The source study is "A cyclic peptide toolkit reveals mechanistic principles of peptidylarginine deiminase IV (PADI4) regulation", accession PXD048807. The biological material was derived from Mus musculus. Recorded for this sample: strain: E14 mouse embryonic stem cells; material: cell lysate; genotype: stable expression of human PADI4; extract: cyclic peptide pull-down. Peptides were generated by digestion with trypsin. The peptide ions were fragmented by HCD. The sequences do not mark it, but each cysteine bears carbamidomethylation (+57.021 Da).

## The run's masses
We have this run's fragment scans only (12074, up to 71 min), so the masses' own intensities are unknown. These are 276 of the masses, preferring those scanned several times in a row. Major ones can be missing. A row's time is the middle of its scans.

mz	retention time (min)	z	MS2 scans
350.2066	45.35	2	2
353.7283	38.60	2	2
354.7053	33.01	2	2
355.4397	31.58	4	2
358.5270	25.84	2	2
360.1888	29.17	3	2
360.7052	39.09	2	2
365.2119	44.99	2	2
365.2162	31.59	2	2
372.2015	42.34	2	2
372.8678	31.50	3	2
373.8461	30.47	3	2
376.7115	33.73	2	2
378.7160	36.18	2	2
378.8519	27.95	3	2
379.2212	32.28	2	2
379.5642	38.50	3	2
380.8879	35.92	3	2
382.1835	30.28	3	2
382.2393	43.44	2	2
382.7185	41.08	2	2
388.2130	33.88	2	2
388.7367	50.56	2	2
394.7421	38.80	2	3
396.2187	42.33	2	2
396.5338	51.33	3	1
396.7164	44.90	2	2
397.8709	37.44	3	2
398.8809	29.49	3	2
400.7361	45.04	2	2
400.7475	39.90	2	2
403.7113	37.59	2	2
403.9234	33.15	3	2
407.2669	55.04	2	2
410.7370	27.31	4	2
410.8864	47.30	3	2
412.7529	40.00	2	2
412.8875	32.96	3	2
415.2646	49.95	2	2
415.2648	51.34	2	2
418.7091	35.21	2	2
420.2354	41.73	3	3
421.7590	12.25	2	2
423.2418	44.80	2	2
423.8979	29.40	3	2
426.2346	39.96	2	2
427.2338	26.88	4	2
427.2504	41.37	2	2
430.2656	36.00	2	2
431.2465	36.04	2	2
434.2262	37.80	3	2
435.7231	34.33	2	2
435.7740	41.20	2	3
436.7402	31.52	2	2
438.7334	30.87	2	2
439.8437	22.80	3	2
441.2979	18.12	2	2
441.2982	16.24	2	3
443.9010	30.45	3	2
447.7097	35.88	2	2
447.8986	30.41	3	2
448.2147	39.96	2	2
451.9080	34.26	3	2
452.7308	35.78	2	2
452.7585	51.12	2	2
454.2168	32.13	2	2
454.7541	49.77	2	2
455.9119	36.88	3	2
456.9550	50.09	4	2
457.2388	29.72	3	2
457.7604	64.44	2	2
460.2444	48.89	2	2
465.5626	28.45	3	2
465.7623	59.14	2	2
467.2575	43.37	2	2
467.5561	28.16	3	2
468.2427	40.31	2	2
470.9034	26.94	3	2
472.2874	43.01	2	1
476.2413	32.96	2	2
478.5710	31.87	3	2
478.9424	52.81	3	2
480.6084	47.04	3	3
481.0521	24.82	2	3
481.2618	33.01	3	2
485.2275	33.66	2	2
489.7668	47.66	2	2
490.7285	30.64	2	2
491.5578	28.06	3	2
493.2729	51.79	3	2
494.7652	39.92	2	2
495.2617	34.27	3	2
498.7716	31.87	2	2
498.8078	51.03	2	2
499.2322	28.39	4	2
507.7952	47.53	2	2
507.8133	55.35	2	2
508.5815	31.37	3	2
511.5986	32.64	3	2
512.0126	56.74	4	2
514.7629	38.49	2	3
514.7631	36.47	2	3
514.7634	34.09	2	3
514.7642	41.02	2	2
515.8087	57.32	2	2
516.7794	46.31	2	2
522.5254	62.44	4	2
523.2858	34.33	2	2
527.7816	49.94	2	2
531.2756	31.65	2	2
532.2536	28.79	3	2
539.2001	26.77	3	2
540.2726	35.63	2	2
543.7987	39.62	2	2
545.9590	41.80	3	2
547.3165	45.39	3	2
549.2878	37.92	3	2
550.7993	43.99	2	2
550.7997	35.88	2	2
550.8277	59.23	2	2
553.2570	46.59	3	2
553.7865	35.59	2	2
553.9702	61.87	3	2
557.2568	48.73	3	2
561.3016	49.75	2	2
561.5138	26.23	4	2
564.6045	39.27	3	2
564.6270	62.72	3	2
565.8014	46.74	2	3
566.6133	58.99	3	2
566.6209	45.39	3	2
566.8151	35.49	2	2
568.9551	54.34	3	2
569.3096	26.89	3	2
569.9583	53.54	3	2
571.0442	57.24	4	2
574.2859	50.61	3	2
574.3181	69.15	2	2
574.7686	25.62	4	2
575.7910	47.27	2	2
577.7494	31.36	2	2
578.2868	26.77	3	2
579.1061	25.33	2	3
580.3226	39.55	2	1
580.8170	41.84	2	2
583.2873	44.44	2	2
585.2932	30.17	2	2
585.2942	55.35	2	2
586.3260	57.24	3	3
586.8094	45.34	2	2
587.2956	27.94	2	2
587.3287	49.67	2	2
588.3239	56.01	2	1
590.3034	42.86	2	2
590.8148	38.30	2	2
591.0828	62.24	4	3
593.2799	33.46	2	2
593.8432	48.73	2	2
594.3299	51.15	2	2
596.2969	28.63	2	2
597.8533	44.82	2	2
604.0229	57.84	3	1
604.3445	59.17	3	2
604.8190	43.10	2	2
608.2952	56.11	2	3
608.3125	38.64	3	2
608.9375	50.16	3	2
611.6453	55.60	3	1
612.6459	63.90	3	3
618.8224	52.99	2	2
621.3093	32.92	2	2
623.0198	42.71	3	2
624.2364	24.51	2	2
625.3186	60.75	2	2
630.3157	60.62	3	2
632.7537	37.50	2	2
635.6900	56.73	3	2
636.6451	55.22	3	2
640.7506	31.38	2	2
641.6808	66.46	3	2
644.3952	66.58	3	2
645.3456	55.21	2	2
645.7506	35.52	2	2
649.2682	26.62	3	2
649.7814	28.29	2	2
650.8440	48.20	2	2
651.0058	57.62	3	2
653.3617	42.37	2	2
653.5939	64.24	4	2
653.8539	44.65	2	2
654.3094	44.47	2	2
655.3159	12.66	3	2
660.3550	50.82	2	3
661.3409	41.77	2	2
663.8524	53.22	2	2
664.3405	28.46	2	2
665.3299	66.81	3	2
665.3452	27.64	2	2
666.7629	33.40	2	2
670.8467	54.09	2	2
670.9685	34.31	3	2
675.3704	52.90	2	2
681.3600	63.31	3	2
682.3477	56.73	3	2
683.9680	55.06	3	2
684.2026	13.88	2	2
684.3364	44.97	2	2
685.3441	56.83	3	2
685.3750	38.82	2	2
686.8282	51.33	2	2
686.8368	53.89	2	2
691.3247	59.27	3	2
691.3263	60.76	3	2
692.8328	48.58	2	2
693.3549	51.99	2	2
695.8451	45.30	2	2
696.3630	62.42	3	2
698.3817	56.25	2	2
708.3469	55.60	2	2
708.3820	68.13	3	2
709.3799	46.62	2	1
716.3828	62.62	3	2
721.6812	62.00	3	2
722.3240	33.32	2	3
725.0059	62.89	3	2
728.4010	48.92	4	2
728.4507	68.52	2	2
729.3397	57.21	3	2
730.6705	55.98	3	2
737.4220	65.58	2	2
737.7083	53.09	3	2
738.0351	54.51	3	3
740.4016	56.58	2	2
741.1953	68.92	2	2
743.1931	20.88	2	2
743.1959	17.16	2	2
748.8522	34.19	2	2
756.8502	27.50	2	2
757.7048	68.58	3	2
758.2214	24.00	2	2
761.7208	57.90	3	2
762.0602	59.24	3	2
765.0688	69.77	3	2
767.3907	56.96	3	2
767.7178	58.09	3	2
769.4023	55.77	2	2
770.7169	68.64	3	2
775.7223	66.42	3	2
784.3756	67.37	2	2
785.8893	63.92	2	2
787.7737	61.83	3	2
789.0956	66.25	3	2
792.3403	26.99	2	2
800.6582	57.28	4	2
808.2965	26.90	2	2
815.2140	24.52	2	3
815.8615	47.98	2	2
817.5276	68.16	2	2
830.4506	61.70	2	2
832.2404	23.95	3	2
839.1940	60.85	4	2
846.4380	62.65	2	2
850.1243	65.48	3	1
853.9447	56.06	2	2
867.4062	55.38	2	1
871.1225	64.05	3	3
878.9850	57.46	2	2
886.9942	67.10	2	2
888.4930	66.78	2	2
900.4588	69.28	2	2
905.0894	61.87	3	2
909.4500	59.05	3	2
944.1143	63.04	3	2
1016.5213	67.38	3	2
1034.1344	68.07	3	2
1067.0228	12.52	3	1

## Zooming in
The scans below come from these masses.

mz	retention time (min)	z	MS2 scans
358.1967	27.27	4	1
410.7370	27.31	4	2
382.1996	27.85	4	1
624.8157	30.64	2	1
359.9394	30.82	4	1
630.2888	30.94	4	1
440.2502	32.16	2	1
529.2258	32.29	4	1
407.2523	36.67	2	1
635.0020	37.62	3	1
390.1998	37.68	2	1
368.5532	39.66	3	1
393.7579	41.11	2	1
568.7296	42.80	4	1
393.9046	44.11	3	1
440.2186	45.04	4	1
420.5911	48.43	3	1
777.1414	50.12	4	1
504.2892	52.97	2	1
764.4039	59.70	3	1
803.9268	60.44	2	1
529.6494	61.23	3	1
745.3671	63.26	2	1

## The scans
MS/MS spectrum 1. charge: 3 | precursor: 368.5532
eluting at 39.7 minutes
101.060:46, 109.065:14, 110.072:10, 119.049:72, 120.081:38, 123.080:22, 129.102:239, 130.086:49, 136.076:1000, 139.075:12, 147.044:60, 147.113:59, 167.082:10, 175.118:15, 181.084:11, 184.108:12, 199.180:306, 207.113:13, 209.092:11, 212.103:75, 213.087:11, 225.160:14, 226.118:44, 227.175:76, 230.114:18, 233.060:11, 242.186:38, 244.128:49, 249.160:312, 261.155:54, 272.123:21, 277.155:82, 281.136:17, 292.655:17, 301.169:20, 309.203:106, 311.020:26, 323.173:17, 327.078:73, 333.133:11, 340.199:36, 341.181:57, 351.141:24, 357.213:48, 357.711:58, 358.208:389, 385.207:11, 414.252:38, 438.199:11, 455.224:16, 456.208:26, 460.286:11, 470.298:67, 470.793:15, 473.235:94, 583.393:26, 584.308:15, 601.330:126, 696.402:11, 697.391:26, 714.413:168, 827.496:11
Fragment ions:
m/z 147.113: y1 +K
m/z 261.155: y2 +N
m/z 358.208: y3 +P
m/z 473.235: y4 +D
m/z 601.330: y5 +K
m/z 301.169: y5^2
m/z 714.413: y6 +L
m/z 357.711: y6^2
m/z 827.496: y7 +I
m/z 414.252: y7^2
m/z 470.793: y8^2 +L
m/z 277.155: b2 +YL
m/z 129.102: y1-H2O
m/z 130.086: y1-NH3
m/z 244.128: y2-NH3
m/z 340.199: y3-H2O
m/z 341.181: y3-NH3
m/z 455.224: y4-H2O
m/z 456.208: y4-NH3
m/z 584.308: y5-NH3
m/z 292.655: y5-NH3^2
m/z 696.402: y6-H2O
m/z 697.391: y6-NH3
m/z 249.160: a2
m/z 184.108: internal-PN-CO
m/z 199.180: internal-LI-CO
m/z 212.103: internal-PN
m/z 213.087: internal-DP
m/z 227.175: internal-LI
m/z 242.186: internal-LK
m/z 357.213: internal-LKD
m/z 470.298: internal-ILKD
m/z 136.076: imm. Y
Call: YLILKDPNK (99%)

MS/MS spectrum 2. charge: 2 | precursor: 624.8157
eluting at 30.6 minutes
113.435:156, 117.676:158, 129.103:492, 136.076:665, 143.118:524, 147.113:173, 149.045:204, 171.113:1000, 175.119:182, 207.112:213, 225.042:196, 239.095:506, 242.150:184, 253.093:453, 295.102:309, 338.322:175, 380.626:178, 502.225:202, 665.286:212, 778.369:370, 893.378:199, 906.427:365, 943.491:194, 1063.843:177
Fragment ions:
m/z 147.113: y1 +K
m/z 665.286: y5
m/z 778.369: y6 +L
m/z 906.427: y7 +Q
m/z 171.113: b2 +VA
m/z 242.150: b3 +A
m/z 129.103: y1-H2O
m/z 143.118: a2
Call: VAATQLEM[+15.9949]QNK (99%)

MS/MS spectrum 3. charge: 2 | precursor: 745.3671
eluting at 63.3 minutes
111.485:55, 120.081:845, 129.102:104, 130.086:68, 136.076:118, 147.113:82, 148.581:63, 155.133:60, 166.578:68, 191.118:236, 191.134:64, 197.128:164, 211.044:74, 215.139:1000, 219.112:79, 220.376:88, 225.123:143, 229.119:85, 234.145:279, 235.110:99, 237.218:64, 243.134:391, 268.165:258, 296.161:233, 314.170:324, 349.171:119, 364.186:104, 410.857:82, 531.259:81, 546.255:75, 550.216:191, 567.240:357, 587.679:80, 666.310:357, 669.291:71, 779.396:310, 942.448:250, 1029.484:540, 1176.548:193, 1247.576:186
Fragment ions:
m/z 147.113: y1 +K
m/z 234.145: y2 +S
m/z 349.171: y3 +D
m/z 567.240: y4 +W[+31.9898]
m/z 666.310: y5 +V
m/z 779.396: y6 +L
m/z 942.448: y7 +Y
m/z 1029.484: y8 +S
m/z 1176.548: y9 +F
m/z 1247.576: y10 +A
m/z 243.134: b2 +EL
m/z 314.170: b3 +A
m/z 129.102: y1-H2O
m/z 130.086: y1-NH3
m/z 550.216: y4-NH3
m/z 225.123: b2-H2O
m/z 296.161: b3-H2O
m/z 215.139: a2
m/z 191.118: internal-AF-CO
m/z 219.112: internal-AF
m/z 364.186: internal-SYL
m/z 546.255: internal-LVW[+31.9898]D
m/z 120.081: imm. F
m/z 136.076: imm. Y
Call: ELAFSYLVW[+31.9898]DSK (90%)

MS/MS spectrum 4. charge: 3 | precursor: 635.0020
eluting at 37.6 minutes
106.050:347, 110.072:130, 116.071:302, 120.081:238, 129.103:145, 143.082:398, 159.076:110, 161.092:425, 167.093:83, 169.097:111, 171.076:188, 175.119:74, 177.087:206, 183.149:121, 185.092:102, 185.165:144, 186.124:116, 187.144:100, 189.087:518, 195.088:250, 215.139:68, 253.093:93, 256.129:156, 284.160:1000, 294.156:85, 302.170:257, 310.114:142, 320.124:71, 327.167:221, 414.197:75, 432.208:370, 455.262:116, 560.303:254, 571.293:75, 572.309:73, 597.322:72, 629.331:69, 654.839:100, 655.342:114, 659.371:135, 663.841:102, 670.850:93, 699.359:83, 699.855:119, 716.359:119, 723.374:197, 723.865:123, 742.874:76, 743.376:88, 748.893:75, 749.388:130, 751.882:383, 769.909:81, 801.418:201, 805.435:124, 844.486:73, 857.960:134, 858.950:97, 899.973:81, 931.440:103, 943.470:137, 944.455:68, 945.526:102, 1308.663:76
Fragment ions: nothing assigned
Call: unidentified

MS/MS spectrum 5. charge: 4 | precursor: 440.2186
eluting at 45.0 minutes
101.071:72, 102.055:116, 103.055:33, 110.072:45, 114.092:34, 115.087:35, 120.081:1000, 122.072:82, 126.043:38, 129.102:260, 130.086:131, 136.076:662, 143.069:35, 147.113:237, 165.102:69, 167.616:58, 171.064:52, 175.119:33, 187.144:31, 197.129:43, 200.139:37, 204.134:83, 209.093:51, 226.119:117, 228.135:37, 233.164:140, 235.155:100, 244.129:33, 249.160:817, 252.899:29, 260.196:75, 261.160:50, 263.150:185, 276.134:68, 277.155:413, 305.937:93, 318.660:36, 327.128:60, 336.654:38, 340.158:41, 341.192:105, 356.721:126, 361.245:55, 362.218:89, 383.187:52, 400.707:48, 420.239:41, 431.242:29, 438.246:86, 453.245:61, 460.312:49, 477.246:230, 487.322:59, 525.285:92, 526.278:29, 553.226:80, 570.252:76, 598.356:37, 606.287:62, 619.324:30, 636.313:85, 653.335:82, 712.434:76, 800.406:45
Fragment ions:
m/z 147.113: y1 +K
m/z 204.134: y2 +G
m/z 341.192: y3 +H
m/z 438.246: y4 +P
m/z 653.335: y6 +QS
m/z 800.406: y7 +F
m/z 400.707: y7^2
m/z 244.129: b2 +DK
m/z 570.252: b5 +PDN
m/z 129.102: y1-H2O
m/z 130.086: y1-NH3
m/z 636.313: y6-NH3
m/z 318.660: y6-NH3^2
m/z 226.119: b2-H2O
m/z 553.226: b5-NH3
m/z 327.128: internal-PDN
m/z 101.071: imm. Q
m/z 110.072: imm. H
m/z 120.081: imm. F
Call: DKPDNFQLFQSPHGK (99%)

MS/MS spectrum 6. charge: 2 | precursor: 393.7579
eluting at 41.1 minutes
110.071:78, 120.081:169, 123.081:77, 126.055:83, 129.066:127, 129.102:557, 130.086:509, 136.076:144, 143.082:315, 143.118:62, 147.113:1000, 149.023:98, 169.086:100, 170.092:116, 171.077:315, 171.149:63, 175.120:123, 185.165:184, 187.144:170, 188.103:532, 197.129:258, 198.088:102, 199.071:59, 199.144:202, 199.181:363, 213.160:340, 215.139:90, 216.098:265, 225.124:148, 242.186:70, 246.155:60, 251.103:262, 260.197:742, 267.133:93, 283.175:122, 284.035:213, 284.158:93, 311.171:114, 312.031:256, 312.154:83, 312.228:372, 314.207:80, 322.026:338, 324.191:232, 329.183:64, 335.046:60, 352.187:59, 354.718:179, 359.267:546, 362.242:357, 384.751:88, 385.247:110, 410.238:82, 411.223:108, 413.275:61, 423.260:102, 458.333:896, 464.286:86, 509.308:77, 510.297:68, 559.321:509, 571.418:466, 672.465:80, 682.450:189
Fragment ions:
m/z 147.113: y1 +K
m/z 260.197: y2 +I
m/z 359.267: y3 +V
m/z 458.333: y4 +V
m/z 571.418: y5 +L
m/z 672.465: y6 +T
m/z 216.098: b2 +NT
m/z 329.183: b3 +L
m/z 129.102: y1-H2O
m/z 130.086: y1-NH3
m/z 242.186: y2-H2O
m/z 198.088: b2-H2O
m/z 199.071: b2-NH3
m/z 311.171: b3-H2O
m/z 312.154: b3-NH3
m/z 410.238: b4-H2O
m/z 411.223: b4-NH3
m/z 509.308: b5-H2O
m/z 510.297: b5-NH3
m/z 188.103: a2
m/z 384.751: precursor-H2O^2
m/z 385.247: precursor-NH3^2
m/z 171.149: internal-VV-CO
m/z 185.165: internal-LV-CO
m/z 187.144: internal-TL-CO
m/z 197.129: internal-TL-H2O
m/z 199.144: internal-VV
m/z 213.160: internal-LV
m/z 215.139: internal-TL
m/z 312.228: internal-LVV
m/z 314.207: internal-TLV
m/z 413.275: internal-TLVV
Call: NTLVVIK (99%)

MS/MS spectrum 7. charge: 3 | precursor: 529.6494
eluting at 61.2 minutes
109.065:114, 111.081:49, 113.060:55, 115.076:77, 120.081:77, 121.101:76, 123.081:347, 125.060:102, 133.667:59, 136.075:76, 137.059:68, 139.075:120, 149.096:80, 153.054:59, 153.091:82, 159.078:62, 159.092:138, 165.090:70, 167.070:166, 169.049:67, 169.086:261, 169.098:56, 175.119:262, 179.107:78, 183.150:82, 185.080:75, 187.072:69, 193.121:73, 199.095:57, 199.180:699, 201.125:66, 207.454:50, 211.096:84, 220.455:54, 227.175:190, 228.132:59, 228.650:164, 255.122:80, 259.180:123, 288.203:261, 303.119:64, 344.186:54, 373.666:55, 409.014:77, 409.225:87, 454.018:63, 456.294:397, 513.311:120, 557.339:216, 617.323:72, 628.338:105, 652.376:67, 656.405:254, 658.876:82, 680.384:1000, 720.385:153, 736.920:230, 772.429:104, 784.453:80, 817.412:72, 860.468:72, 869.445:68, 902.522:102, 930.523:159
Fragment ions: nothing assigned
Call: not identified

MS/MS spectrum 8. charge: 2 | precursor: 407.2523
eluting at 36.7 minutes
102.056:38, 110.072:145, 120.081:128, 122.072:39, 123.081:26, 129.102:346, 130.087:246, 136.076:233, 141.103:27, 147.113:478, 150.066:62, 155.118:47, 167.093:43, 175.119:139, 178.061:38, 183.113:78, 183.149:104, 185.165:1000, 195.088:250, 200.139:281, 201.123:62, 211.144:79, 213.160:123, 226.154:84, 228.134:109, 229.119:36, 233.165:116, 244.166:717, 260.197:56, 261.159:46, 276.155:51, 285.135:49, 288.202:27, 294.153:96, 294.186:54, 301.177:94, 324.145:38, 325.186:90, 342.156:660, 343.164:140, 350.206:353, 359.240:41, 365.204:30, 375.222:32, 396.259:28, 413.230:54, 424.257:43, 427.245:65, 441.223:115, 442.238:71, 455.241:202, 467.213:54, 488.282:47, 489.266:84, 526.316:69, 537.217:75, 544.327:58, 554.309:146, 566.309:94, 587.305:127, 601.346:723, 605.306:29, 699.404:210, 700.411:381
Fragment ions:
m/z 147.113: y1 +K
m/z 260.197: y2 +I
m/z 544.327: y4 +HF
m/z 601.346: y5 +G
m/z 301.177: y5^2
m/z 700.411: y6 +V
m/z 213.160: b2 +LV
m/z 554.309: b5 +GHF
m/z 129.102: y1-H2O
m/z 130.087: y1-NH3
m/z 526.316: y4-H2O
m/z 185.165: a2
m/z 294.153: internal-VGH
m/z 342.156: internal-GHF
m/z 441.223: internal-VGHF
m/z 455.241: internal-GHFI
m/z 110.072: imm. H
m/z 120.081: imm. F
Call: LVGHFIK (98%)

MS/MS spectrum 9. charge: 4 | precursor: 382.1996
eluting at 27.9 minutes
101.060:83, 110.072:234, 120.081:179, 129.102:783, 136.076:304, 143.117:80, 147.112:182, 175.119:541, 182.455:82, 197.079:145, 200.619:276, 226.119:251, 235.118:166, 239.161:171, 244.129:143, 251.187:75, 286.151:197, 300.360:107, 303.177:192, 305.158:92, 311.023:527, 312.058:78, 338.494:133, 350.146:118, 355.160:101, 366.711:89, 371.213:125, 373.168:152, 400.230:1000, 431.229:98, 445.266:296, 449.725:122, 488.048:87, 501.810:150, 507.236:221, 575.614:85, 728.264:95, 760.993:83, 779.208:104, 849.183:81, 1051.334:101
Fragment ions:
m/z 175.119: y1 +R
m/z 303.177: y2 +Q
m/z 400.230: y3 +P
m/z 200.619: y3^2
m/z 244.129: b2 +DK
m/z 373.168: b3 +E
m/z 449.725: b7^2
m/z 507.236: b8^2 +D
m/z 338.494: b8^3
m/z 286.151: y2-NH3
m/z 226.119: b2-H2O
m/z 355.160: b3-H2O
m/z 235.118: internal-PH
m/z 350.146: internal-PHD
m/z 110.072: imm. H
m/z 136.076: imm. Y
Call: DKEYKPHDIPQR (98%)

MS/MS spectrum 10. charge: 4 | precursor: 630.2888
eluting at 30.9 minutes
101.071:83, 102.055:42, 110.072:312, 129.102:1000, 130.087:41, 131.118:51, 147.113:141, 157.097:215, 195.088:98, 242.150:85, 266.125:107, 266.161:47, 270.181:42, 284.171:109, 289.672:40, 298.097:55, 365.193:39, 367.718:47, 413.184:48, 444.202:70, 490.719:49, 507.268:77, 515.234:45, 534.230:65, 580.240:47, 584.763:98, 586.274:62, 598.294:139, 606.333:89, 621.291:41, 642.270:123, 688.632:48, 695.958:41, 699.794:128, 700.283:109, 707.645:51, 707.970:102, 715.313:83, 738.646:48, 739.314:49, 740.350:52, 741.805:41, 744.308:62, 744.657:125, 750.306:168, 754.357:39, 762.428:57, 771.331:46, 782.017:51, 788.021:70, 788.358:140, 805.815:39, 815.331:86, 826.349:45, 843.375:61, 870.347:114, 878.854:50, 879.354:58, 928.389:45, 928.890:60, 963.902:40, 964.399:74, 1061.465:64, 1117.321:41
Fragment ions: nothing assigned
Call: none found

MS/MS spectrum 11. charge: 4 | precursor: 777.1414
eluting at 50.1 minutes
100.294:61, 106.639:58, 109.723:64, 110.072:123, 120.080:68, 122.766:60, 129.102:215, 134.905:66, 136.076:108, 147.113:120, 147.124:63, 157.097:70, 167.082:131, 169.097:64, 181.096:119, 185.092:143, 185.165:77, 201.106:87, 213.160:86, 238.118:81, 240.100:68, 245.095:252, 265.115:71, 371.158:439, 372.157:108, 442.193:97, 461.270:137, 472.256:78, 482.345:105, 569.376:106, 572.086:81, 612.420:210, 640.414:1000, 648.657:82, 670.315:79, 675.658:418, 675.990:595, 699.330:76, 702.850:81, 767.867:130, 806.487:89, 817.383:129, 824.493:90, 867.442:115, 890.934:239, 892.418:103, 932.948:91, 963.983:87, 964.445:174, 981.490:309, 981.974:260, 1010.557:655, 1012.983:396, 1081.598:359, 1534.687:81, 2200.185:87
Fragment ions:
m/z 147.113: y1 +K
m/z 461.270: y4 +NSL
m/z 867.442: y7 +KYD
m/z 767.867: y13^2
m/z 890.934: y15^2 +FV
m/z 964.445: y16^2 +M[+15.9949]
m/z 1012.983: y17^2 +P
m/z 675.658: y17^3
m/z 699.330: y18^3 +A
m/z 482.345: b4
m/z 569.376: b5 +S
m/z 640.414: b6 +A
m/z 824.493: b8 +PS
m/z 1010.557: b10 +AD
m/z 1081.598: b11 +A
m/z 129.102: y1-H2O
m/z 120.080: b2-NH3^2
m/z 806.487: b8-H2O
m/z 612.420: a6
m/z 157.097: internal-GV
m/z 167.082: internal-PS-H2O
m/z 169.097: internal-AP
m/z 185.092: internal-PS
m/z 185.165: internal-VI-CO
m/z 213.160: internal-VI
m/z 245.095: internal-PM[+15.9949]
m/z 371.158: internal-PSAD
m/z 442.193: internal-PSADA
m/z 110.072: imm. H
m/z 136.076: imm. Y
m/z 675.990: y17^3+i
Call: RVIISAPSADAPM[+15.9949]FVMGVNHEKYDNSLK (90%)

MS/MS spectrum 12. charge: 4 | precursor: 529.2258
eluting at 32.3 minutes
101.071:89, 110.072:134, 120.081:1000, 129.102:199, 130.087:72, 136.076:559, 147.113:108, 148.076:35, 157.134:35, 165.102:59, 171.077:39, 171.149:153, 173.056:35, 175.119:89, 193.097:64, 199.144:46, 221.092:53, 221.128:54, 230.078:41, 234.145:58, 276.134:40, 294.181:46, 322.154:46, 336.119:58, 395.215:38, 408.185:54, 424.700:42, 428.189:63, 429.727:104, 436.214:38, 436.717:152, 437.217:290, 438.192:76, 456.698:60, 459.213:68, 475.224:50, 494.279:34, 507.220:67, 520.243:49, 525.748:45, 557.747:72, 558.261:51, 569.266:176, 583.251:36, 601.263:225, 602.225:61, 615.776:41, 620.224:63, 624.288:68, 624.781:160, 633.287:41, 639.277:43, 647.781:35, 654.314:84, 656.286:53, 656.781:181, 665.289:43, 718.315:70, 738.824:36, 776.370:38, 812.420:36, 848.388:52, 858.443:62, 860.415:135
Fragment ions:
m/z 175.119: y1 +R
m/z 322.154: y2 +M[+15.9949]
m/z 459.213: y3 +H
m/z 718.315: y5 +CV
m/z 428.189: y6^2 +H
m/z 456.698: y7^2 +G
m/z 507.220: y8^2 +T
m/z 557.747: y9^2 +T
m/z 601.263: y10^2 +S
m/z 665.289: y11^2 +Q
m/z 738.824: y12^2 +F
m/z 221.092: b2 +YG
m/z 336.119: b3 +D
m/z 395.215: y3-CH4SO
m/z 494.279: y4-CH4SO
m/z 654.314: y5-CH4SO
m/z 848.388: y7-CH4SO
m/z 424.700: y7-CH4SO^2
m/z 475.224: y8-CH4SO^2
m/z 525.748: y9-CH4SO^2
m/z 569.266: y10-CH4SO^2
m/z 656.286: y11-H2O^2
m/z 656.781: y11-NH3^2
m/z 620.224: b7-H2O
m/z 193.097: a2
m/z 173.056: internal-GD
m/z 230.078: internal-GDG
m/z 276.134: internal-FQ
m/z 101.071: imm. Q
m/z 110.072: imm. H
m/z 120.081: imm. F
m/z 136.076: imm. Y
Call: YGDGGSTFQSTTGHCVHM[+15.9949]R (99%)

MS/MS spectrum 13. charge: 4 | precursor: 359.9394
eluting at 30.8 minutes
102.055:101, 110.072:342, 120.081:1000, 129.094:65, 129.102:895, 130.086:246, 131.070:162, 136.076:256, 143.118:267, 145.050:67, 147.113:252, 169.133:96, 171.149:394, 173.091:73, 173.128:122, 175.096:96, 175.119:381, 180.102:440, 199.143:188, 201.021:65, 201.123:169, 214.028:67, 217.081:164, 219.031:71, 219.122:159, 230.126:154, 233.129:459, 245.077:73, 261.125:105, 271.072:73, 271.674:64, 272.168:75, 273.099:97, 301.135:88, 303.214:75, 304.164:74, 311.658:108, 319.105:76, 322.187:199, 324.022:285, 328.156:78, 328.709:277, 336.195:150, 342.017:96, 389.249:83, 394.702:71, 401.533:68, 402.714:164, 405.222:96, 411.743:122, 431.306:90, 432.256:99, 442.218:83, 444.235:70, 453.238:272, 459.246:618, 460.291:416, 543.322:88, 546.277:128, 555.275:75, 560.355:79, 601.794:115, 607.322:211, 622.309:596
Fragment ions:
m/z 147.113: y1 +K
m/z 303.214: y2 +R
m/z 431.306: y3 +K
m/z 560.355: y4 +E
m/z 402.714: y6^2 +DE
m/z 453.238: y7^2 +T
m/z 555.275: y9^2 +GF
m/z 199.143: b2 +VV
m/z 129.102: y1-H2O
m/z 130.086: y1-NH3
m/z 543.322: y4-NH3
m/z 271.674: y4-H2O^2
m/z 272.168: y4-NH3^2
m/z 336.195: y5-H2O^2
m/z 444.235: y7-H2O^2
m/z 546.277: y9-H2O^2
m/z 171.149: a2
m/z 102.055: imm. E
m/z 120.081: imm. F
Call: VVEGFTDEEKRK (99%)

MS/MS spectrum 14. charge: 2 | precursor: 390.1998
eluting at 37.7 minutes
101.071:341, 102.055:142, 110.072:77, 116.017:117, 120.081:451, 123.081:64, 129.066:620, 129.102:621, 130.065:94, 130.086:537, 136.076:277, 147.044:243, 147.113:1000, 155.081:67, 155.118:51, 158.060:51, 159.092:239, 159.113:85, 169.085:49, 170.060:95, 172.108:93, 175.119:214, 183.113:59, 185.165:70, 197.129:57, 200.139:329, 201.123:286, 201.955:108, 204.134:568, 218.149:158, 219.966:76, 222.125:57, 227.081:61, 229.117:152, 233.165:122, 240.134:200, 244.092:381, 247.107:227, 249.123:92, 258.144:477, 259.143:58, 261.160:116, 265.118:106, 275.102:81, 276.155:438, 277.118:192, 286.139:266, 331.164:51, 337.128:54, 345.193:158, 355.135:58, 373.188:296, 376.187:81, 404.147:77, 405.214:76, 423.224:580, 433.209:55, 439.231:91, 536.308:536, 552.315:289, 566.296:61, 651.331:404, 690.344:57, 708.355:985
Fragment ions:
m/z 147.113: y1 +K
m/z 276.155: y2 +E
m/z 423.224: y3 +F
m/z 536.308: y4 +L
m/z 651.331: y5 +D
m/z 708.355: y6 +G
m/z 129.066: b2 +AG
m/z 244.092: b3 +D
m/z 129.102: y1-H2O
m/z 130.086: y1-NH3
m/z 258.144: y2-H2O
m/z 405.214: y3-H2O
m/z 690.344: y6-H2O
m/z 101.071: a2
m/z 201.123: internal-DL-CO
m/z 229.117: internal-DL
m/z 233.165: internal-LF-CO
m/z 249.123: internal-FE-CO
m/z 261.160: internal-LF
m/z 277.118: internal-FE
m/z 286.139: internal-GDL
m/z 376.187: internal-DLF
m/z 433.209: internal-GDLF
m/z 102.055: imm. E
m/z 120.081: imm. F
Call: AGDLFEK (99%)

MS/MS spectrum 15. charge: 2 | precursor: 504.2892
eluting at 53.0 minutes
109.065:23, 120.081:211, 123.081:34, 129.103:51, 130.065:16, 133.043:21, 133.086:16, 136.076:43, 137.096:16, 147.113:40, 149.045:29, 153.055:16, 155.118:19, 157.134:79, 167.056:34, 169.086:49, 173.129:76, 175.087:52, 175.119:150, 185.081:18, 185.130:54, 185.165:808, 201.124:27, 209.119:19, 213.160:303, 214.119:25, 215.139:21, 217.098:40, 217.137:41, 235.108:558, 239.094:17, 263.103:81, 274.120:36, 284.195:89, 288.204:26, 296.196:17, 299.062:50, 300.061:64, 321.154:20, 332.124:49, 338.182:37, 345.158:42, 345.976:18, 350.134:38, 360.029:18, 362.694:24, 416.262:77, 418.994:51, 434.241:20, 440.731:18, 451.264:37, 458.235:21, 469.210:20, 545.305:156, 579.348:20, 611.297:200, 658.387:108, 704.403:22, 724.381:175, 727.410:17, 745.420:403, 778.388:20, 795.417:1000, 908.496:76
Fragment ions:
m/z 175.119: y1 +R
m/z 338.182: y2 +Y
m/z 451.264: y3 +L
m/z 611.297: y4 +C
m/z 724.381: y5 +L
m/z 362.694: y5^2
m/z 795.417: y6 +A
m/z 908.496: y7 +I
m/z 213.160: b2 +VI
m/z 284.195: b3 +A
m/z 321.154: y2-NH3
m/z 434.241: y3-NH3
m/z 778.388: y6-NH3
m/z 185.165: a2
m/z 157.134: internal-IA-CO
m/z 185.130: internal-IA
m/z 274.120: internal-LC
m/z 345.158: internal-ALC
m/z 133.043: imm. C(cam)
m/z 136.076: imm. Y
Call: VIALCLYR (99%)
Probably mixed in: DFSLEQLR, 2+, precursor 504.26. Ions: b2 263.103, y2 288.204, b3 350.134, y3 416.262, y4 545.305, y5 658.387, y6 745.420

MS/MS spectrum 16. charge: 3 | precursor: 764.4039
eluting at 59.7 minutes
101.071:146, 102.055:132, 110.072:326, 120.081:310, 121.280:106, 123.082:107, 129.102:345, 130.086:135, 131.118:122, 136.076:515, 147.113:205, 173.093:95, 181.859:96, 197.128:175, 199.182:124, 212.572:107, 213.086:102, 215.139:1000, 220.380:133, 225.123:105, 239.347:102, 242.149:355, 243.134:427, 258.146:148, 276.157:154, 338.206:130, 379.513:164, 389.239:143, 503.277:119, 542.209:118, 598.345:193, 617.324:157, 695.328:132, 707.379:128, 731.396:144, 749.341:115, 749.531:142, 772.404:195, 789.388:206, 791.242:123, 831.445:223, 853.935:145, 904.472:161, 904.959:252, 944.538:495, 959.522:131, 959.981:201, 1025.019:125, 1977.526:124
Fragment ions:
m/z 147.113: y1 +K
m/z 276.157: y2 +E
m/z 389.239: y3 +L
m/z 503.277: y4 +N
m/z 617.324: y5 +N
m/z 831.445: y7 +TL
m/z 944.538: y8 +L
m/z 772.404: y13^2
m/z 853.935: y14^2 +Y
m/z 904.472: y15^2 +T
m/z 1025.019: y17^2 +LQ
m/z 243.134: b2 +EI
m/z 129.102: y1-H2O
m/z 130.086: y1-NH3
m/z 258.146: y2-H2O
m/z 959.981: y16-NH3^2
m/z 225.123: b2-H2O
m/z 338.206: b3-H2O
m/z 102.055: a1
m/z 215.139: a2
m/z 242.149: internal-LQ
m/z 101.071: imm. Q
m/z 110.072: imm. H
m/z 136.076: imm. Y
Call: EILQTYGYEHILTLNNLEK (99%)

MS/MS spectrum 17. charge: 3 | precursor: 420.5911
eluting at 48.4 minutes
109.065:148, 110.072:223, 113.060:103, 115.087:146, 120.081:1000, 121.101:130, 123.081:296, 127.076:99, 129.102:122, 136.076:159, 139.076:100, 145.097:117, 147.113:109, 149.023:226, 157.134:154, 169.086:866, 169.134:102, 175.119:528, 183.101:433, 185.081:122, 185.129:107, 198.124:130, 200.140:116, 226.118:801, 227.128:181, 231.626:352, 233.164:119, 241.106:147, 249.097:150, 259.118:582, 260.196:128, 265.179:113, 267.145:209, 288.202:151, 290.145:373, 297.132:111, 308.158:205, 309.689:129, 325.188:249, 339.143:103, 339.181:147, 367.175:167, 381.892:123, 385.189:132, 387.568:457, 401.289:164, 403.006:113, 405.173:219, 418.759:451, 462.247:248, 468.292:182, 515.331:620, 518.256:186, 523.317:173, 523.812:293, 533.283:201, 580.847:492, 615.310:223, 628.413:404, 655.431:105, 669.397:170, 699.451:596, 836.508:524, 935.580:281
Fragment ions:
m/z 175.119: y1 +R
m/z 288.202: y2 +L
m/z 401.289: y3 +I
m/z 515.331: y4 +N
m/z 628.413: y5 +L
m/z 699.451: y6 +A
m/z 836.508: y7 +H
m/z 418.759: y7^2
m/z 935.580: y8 +V
m/z 468.292: y8^2
m/z 580.847: y10^2 +PQ
m/z 387.568: y10^3
m/z 325.188: b3 +VPQ
m/z 523.812: y9-NH3^2
m/z 308.158: b3-NH3
m/z 169.134: a2
m/z 462.247: internal-PQVH
m/z 533.283: internal-PQVHA
m/z 110.072: imm. H
Call: VPQVHALNILR (99%)

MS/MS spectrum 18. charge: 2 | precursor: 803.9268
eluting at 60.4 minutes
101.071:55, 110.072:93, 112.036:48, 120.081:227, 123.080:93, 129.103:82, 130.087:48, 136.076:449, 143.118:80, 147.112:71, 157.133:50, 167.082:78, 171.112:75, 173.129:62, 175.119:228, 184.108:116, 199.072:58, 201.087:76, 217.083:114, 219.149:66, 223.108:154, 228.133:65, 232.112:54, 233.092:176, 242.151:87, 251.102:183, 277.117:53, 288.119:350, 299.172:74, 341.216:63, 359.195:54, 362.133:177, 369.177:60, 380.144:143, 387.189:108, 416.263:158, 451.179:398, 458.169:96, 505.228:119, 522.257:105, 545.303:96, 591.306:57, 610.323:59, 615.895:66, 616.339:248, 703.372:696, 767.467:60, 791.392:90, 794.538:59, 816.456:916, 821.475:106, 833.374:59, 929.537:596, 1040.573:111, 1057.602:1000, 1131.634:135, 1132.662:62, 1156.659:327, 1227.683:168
Fragment ions:
m/z 175.119: y1 +R
m/z 416.263: y3 +LQ
m/z 545.303: y4 +E
m/z 616.339: y5 +A
m/z 703.372: y6 +S
m/z 816.456: y7 +L
m/z 929.537: y8 +L
m/z 1057.602: y9 +Q
m/z 1156.659: y10 +V
m/z 251.102: b2 +YS
m/z 380.144: b3 +E
m/z 451.179: b4 +A
m/z 791.392: b7 +VQL
m/z 1040.573: y9-NH3
m/z 233.092: b2-H2O
m/z 362.133: b3-H2O
m/z 223.108: a2
m/z 143.118: internal-AV-CO
m/z 171.112: internal-AV
m/z 199.072: internal-SE-H2O
m/z 201.087: internal-EA
m/z 217.083: internal-SE
m/z 228.133: internal-VQ
m/z 242.151: internal-QL
m/z 288.119: internal-SEA
m/z 299.172: internal-AVQ
m/z 341.216: internal-VQL
m/z 387.189: internal-SEAV
m/z 101.071: imm. Q
m/z 136.076: imm. Y
Call: YSEAVQLLSAELQR (99%)

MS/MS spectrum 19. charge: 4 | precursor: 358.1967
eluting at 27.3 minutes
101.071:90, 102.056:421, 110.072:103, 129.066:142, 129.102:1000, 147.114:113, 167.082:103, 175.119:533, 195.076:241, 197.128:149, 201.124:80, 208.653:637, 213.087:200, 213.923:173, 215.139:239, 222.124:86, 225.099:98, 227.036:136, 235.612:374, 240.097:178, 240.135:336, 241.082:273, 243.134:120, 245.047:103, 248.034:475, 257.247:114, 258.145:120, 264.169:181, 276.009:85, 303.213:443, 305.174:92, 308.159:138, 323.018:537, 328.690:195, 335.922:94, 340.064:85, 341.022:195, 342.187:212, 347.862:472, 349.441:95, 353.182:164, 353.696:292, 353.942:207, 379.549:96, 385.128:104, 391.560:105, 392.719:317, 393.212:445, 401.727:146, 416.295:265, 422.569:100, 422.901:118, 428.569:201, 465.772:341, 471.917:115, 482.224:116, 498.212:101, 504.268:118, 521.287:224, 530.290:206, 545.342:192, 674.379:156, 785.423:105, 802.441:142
Fragment ions:
m/z 175.119: y1 +R
m/z 303.213: y2 +K
m/z 416.295: y3 +L
m/z 208.653: y3^2
m/z 545.342: y4 +E
m/z 674.379: y5 +E
m/z 802.441: y6 +Q
m/z 401.727: y6^2
m/z 465.772: y7^2 +K
m/z 530.290: y8^2 +E
m/z 391.560: y9^3 +L
m/z 264.169: y4-H2O^2
m/z 328.690: y5-H2O^2
m/z 785.423: y6-NH3
m/z 392.719: y6-H2O^2
m/z 393.212: y6-NH3^2
m/z 521.287: y8-H2O^2
m/z 240.097: b2-H2O
m/z 241.082: b2-NH3
m/z 353.182: b3-H2O
m/z 482.224: b4-H2O
m/z 101.071: a1
m/z 353.696: precursor-H2O^4
m/z 353.942: precursor-NH3^4
m/z 215.139: internal-EL-CO
m/z 240.135: internal-EK-H2O
m/z 243.134: internal-EL
m/z 258.145: internal-EK
m/z 102.056: imm. E
Call: QELEKQEELKR (99%)

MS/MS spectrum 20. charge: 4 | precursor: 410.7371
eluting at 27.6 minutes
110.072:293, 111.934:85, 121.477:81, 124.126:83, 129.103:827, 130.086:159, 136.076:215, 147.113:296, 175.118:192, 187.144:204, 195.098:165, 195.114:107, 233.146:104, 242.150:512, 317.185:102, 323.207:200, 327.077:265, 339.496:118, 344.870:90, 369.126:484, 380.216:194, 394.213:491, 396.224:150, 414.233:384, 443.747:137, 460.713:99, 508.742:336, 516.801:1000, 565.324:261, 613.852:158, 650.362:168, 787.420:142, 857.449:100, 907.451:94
Fragment ions:
m/z 147.113: y1 +K
m/z 516.801: y9^2
m/z 344.870: y9^3
m/z 565.324: y10^2 +P
m/z 613.852: y11^2 +P
m/z 317.185: b3 +STK
m/z 414.233: b4 +P
m/z 129.103: y1-H2O
m/z 130.086: y1-NH3
m/z 396.224: b4-H2O
m/z 323.207: internal-KPP
m/z 650.362: internal-PLRPGE
m/z 110.072: imm. H
Call: STKPPPPLRPGEHVK (90%)

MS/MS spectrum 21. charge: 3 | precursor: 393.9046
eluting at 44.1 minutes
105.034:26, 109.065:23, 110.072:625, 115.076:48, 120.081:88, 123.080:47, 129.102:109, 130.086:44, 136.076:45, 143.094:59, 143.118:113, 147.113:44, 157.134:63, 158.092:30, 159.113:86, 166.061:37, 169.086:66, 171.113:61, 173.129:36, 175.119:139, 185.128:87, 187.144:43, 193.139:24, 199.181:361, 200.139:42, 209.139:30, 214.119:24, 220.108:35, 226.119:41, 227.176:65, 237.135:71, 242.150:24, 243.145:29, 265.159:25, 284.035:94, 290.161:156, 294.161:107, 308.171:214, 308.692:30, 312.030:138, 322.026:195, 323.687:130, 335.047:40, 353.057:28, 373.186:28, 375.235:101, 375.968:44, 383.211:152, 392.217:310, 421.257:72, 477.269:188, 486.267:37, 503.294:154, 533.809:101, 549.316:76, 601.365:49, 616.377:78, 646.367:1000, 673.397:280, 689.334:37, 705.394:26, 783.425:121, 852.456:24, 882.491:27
Fragment ions:
m/z 175.119: y1 +R
m/z 421.257: y3 +FV
m/z 549.316: y4 +Q
m/z 646.367: y5 +P
m/z 323.687: y5^2
m/z 783.425: y6 +H
m/z 392.217: y6^2
m/z 882.491: y7 +V
m/z 477.269: y8^2 +A
m/z 533.809: y9^2 +I
m/z 227.176: b2 +II
m/z 503.294: b9^2
m/z 158.092: y1-NH3
m/z 199.181: a2
m/z 143.118: internal-AV-CO
m/z 157.134: internal-IA-CO
m/z 171.113: internal-AV
m/z 185.128: internal-IA
m/z 209.139: internal-VH-CO
m/z 226.119: internal-PQ
m/z 237.135: internal-VH
m/z 308.171: internal-AVH
m/z 373.186: internal-PQF
m/z 110.072: imm. H
m/z 120.081: imm. F
Call: IIAVHPQFVR (99%)

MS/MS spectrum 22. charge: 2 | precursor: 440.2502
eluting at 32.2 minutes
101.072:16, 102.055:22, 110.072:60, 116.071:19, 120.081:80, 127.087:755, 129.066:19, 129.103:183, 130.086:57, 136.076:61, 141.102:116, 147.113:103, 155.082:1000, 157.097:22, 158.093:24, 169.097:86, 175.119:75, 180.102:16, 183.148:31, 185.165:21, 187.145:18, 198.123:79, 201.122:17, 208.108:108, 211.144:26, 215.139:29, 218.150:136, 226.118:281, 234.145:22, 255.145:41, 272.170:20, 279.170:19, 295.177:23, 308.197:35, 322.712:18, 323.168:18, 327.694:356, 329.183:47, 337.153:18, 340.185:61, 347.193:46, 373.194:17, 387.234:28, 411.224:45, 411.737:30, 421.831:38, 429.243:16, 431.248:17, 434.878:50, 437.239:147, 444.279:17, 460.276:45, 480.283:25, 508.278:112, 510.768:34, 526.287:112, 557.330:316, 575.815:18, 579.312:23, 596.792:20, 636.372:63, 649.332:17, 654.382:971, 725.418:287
Fragment ions:
m/z 147.113: y1 +K
m/z 218.150: y2 +A
m/z 347.193: y3 +E
m/z 460.276: y4 +L
m/z 557.330: y5 +P
m/z 279.170: y5^2
m/z 654.382: y6 +P
m/z 327.694: y6^2
m/z 725.418: y7 +A
m/z 411.737: y8^2 +P
m/z 155.082: b2 +GP
m/z 226.118: b3 +A
m/z 323.168: b4 +P
m/z 129.103: y1-H2O
m/z 130.086: y1-NH3
m/z 201.122: y2-NH3
m/z 329.183: y3-H2O
m/z 636.372: y6-H2O
m/z 208.108: b3-H2O
m/z 127.087: a2
m/z 198.123: a3
m/z 295.177: a4
m/z 431.248: precursor-H2O^2
m/z 141.102: internal-PA-CO
m/z 169.097: internal-PA
m/z 183.148: internal-PL-CO
m/z 211.144: internal-PL
m/z 308.197: internal-PPL
m/z 340.185: internal-PLE
m/z 411.224: internal-PLEA
m/z 437.239: internal-PPLE
m/z 508.278: internal-PPLEA
m/z 102.055: imm. E
Call: GPAPPLEAK (99%)

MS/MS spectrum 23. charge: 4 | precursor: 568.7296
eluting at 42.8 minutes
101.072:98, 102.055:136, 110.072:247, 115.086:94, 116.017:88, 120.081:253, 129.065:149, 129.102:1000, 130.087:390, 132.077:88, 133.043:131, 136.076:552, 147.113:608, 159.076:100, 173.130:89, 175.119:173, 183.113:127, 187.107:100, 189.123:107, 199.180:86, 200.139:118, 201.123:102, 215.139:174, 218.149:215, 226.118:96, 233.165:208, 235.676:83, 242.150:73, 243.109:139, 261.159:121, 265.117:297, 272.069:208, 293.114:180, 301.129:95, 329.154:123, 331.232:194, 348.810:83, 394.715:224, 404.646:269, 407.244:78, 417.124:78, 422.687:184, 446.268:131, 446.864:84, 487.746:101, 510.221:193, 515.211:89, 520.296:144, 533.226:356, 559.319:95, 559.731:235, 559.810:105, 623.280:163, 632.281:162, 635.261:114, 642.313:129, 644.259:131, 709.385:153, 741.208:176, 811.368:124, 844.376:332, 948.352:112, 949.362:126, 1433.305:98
Fragment ions: nothing assigned
Call: unassigned

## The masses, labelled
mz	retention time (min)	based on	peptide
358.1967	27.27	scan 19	QELEKQEELKR
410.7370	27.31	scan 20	STKPPPPLRPGEHVK
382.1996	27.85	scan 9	DKEYKPHDIPQR
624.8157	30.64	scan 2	VAATQLEM[+15.9949]QNK
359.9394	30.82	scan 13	VVEGFTDEEKRK
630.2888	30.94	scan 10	unknown
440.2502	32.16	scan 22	GPAPPLEAK
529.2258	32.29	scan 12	YGDGGSTFQSTTGHCVHM[+15.9949]R
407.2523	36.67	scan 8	LVGHFIK
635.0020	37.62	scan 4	unknown
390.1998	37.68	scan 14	AGDLFEK
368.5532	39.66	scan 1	YLILKDPNK
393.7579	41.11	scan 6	NTLVVIK
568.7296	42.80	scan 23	unknown
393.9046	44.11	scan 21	IIAVHPQFVR
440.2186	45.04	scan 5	DKPDNFQLFQSPHGK
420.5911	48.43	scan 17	VPQVHALNILR
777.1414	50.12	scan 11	RVIISAPSADAPM[+15.9949]FVMGVNHEKYDNSLK
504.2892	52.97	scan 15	VIALCLYR
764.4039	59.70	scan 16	EILQTYGYEHILTLNNLEK
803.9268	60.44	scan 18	YSEAVQLLSAELQR
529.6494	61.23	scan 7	unknown
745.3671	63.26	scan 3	ELAFSYLVW[+31.9898]DSK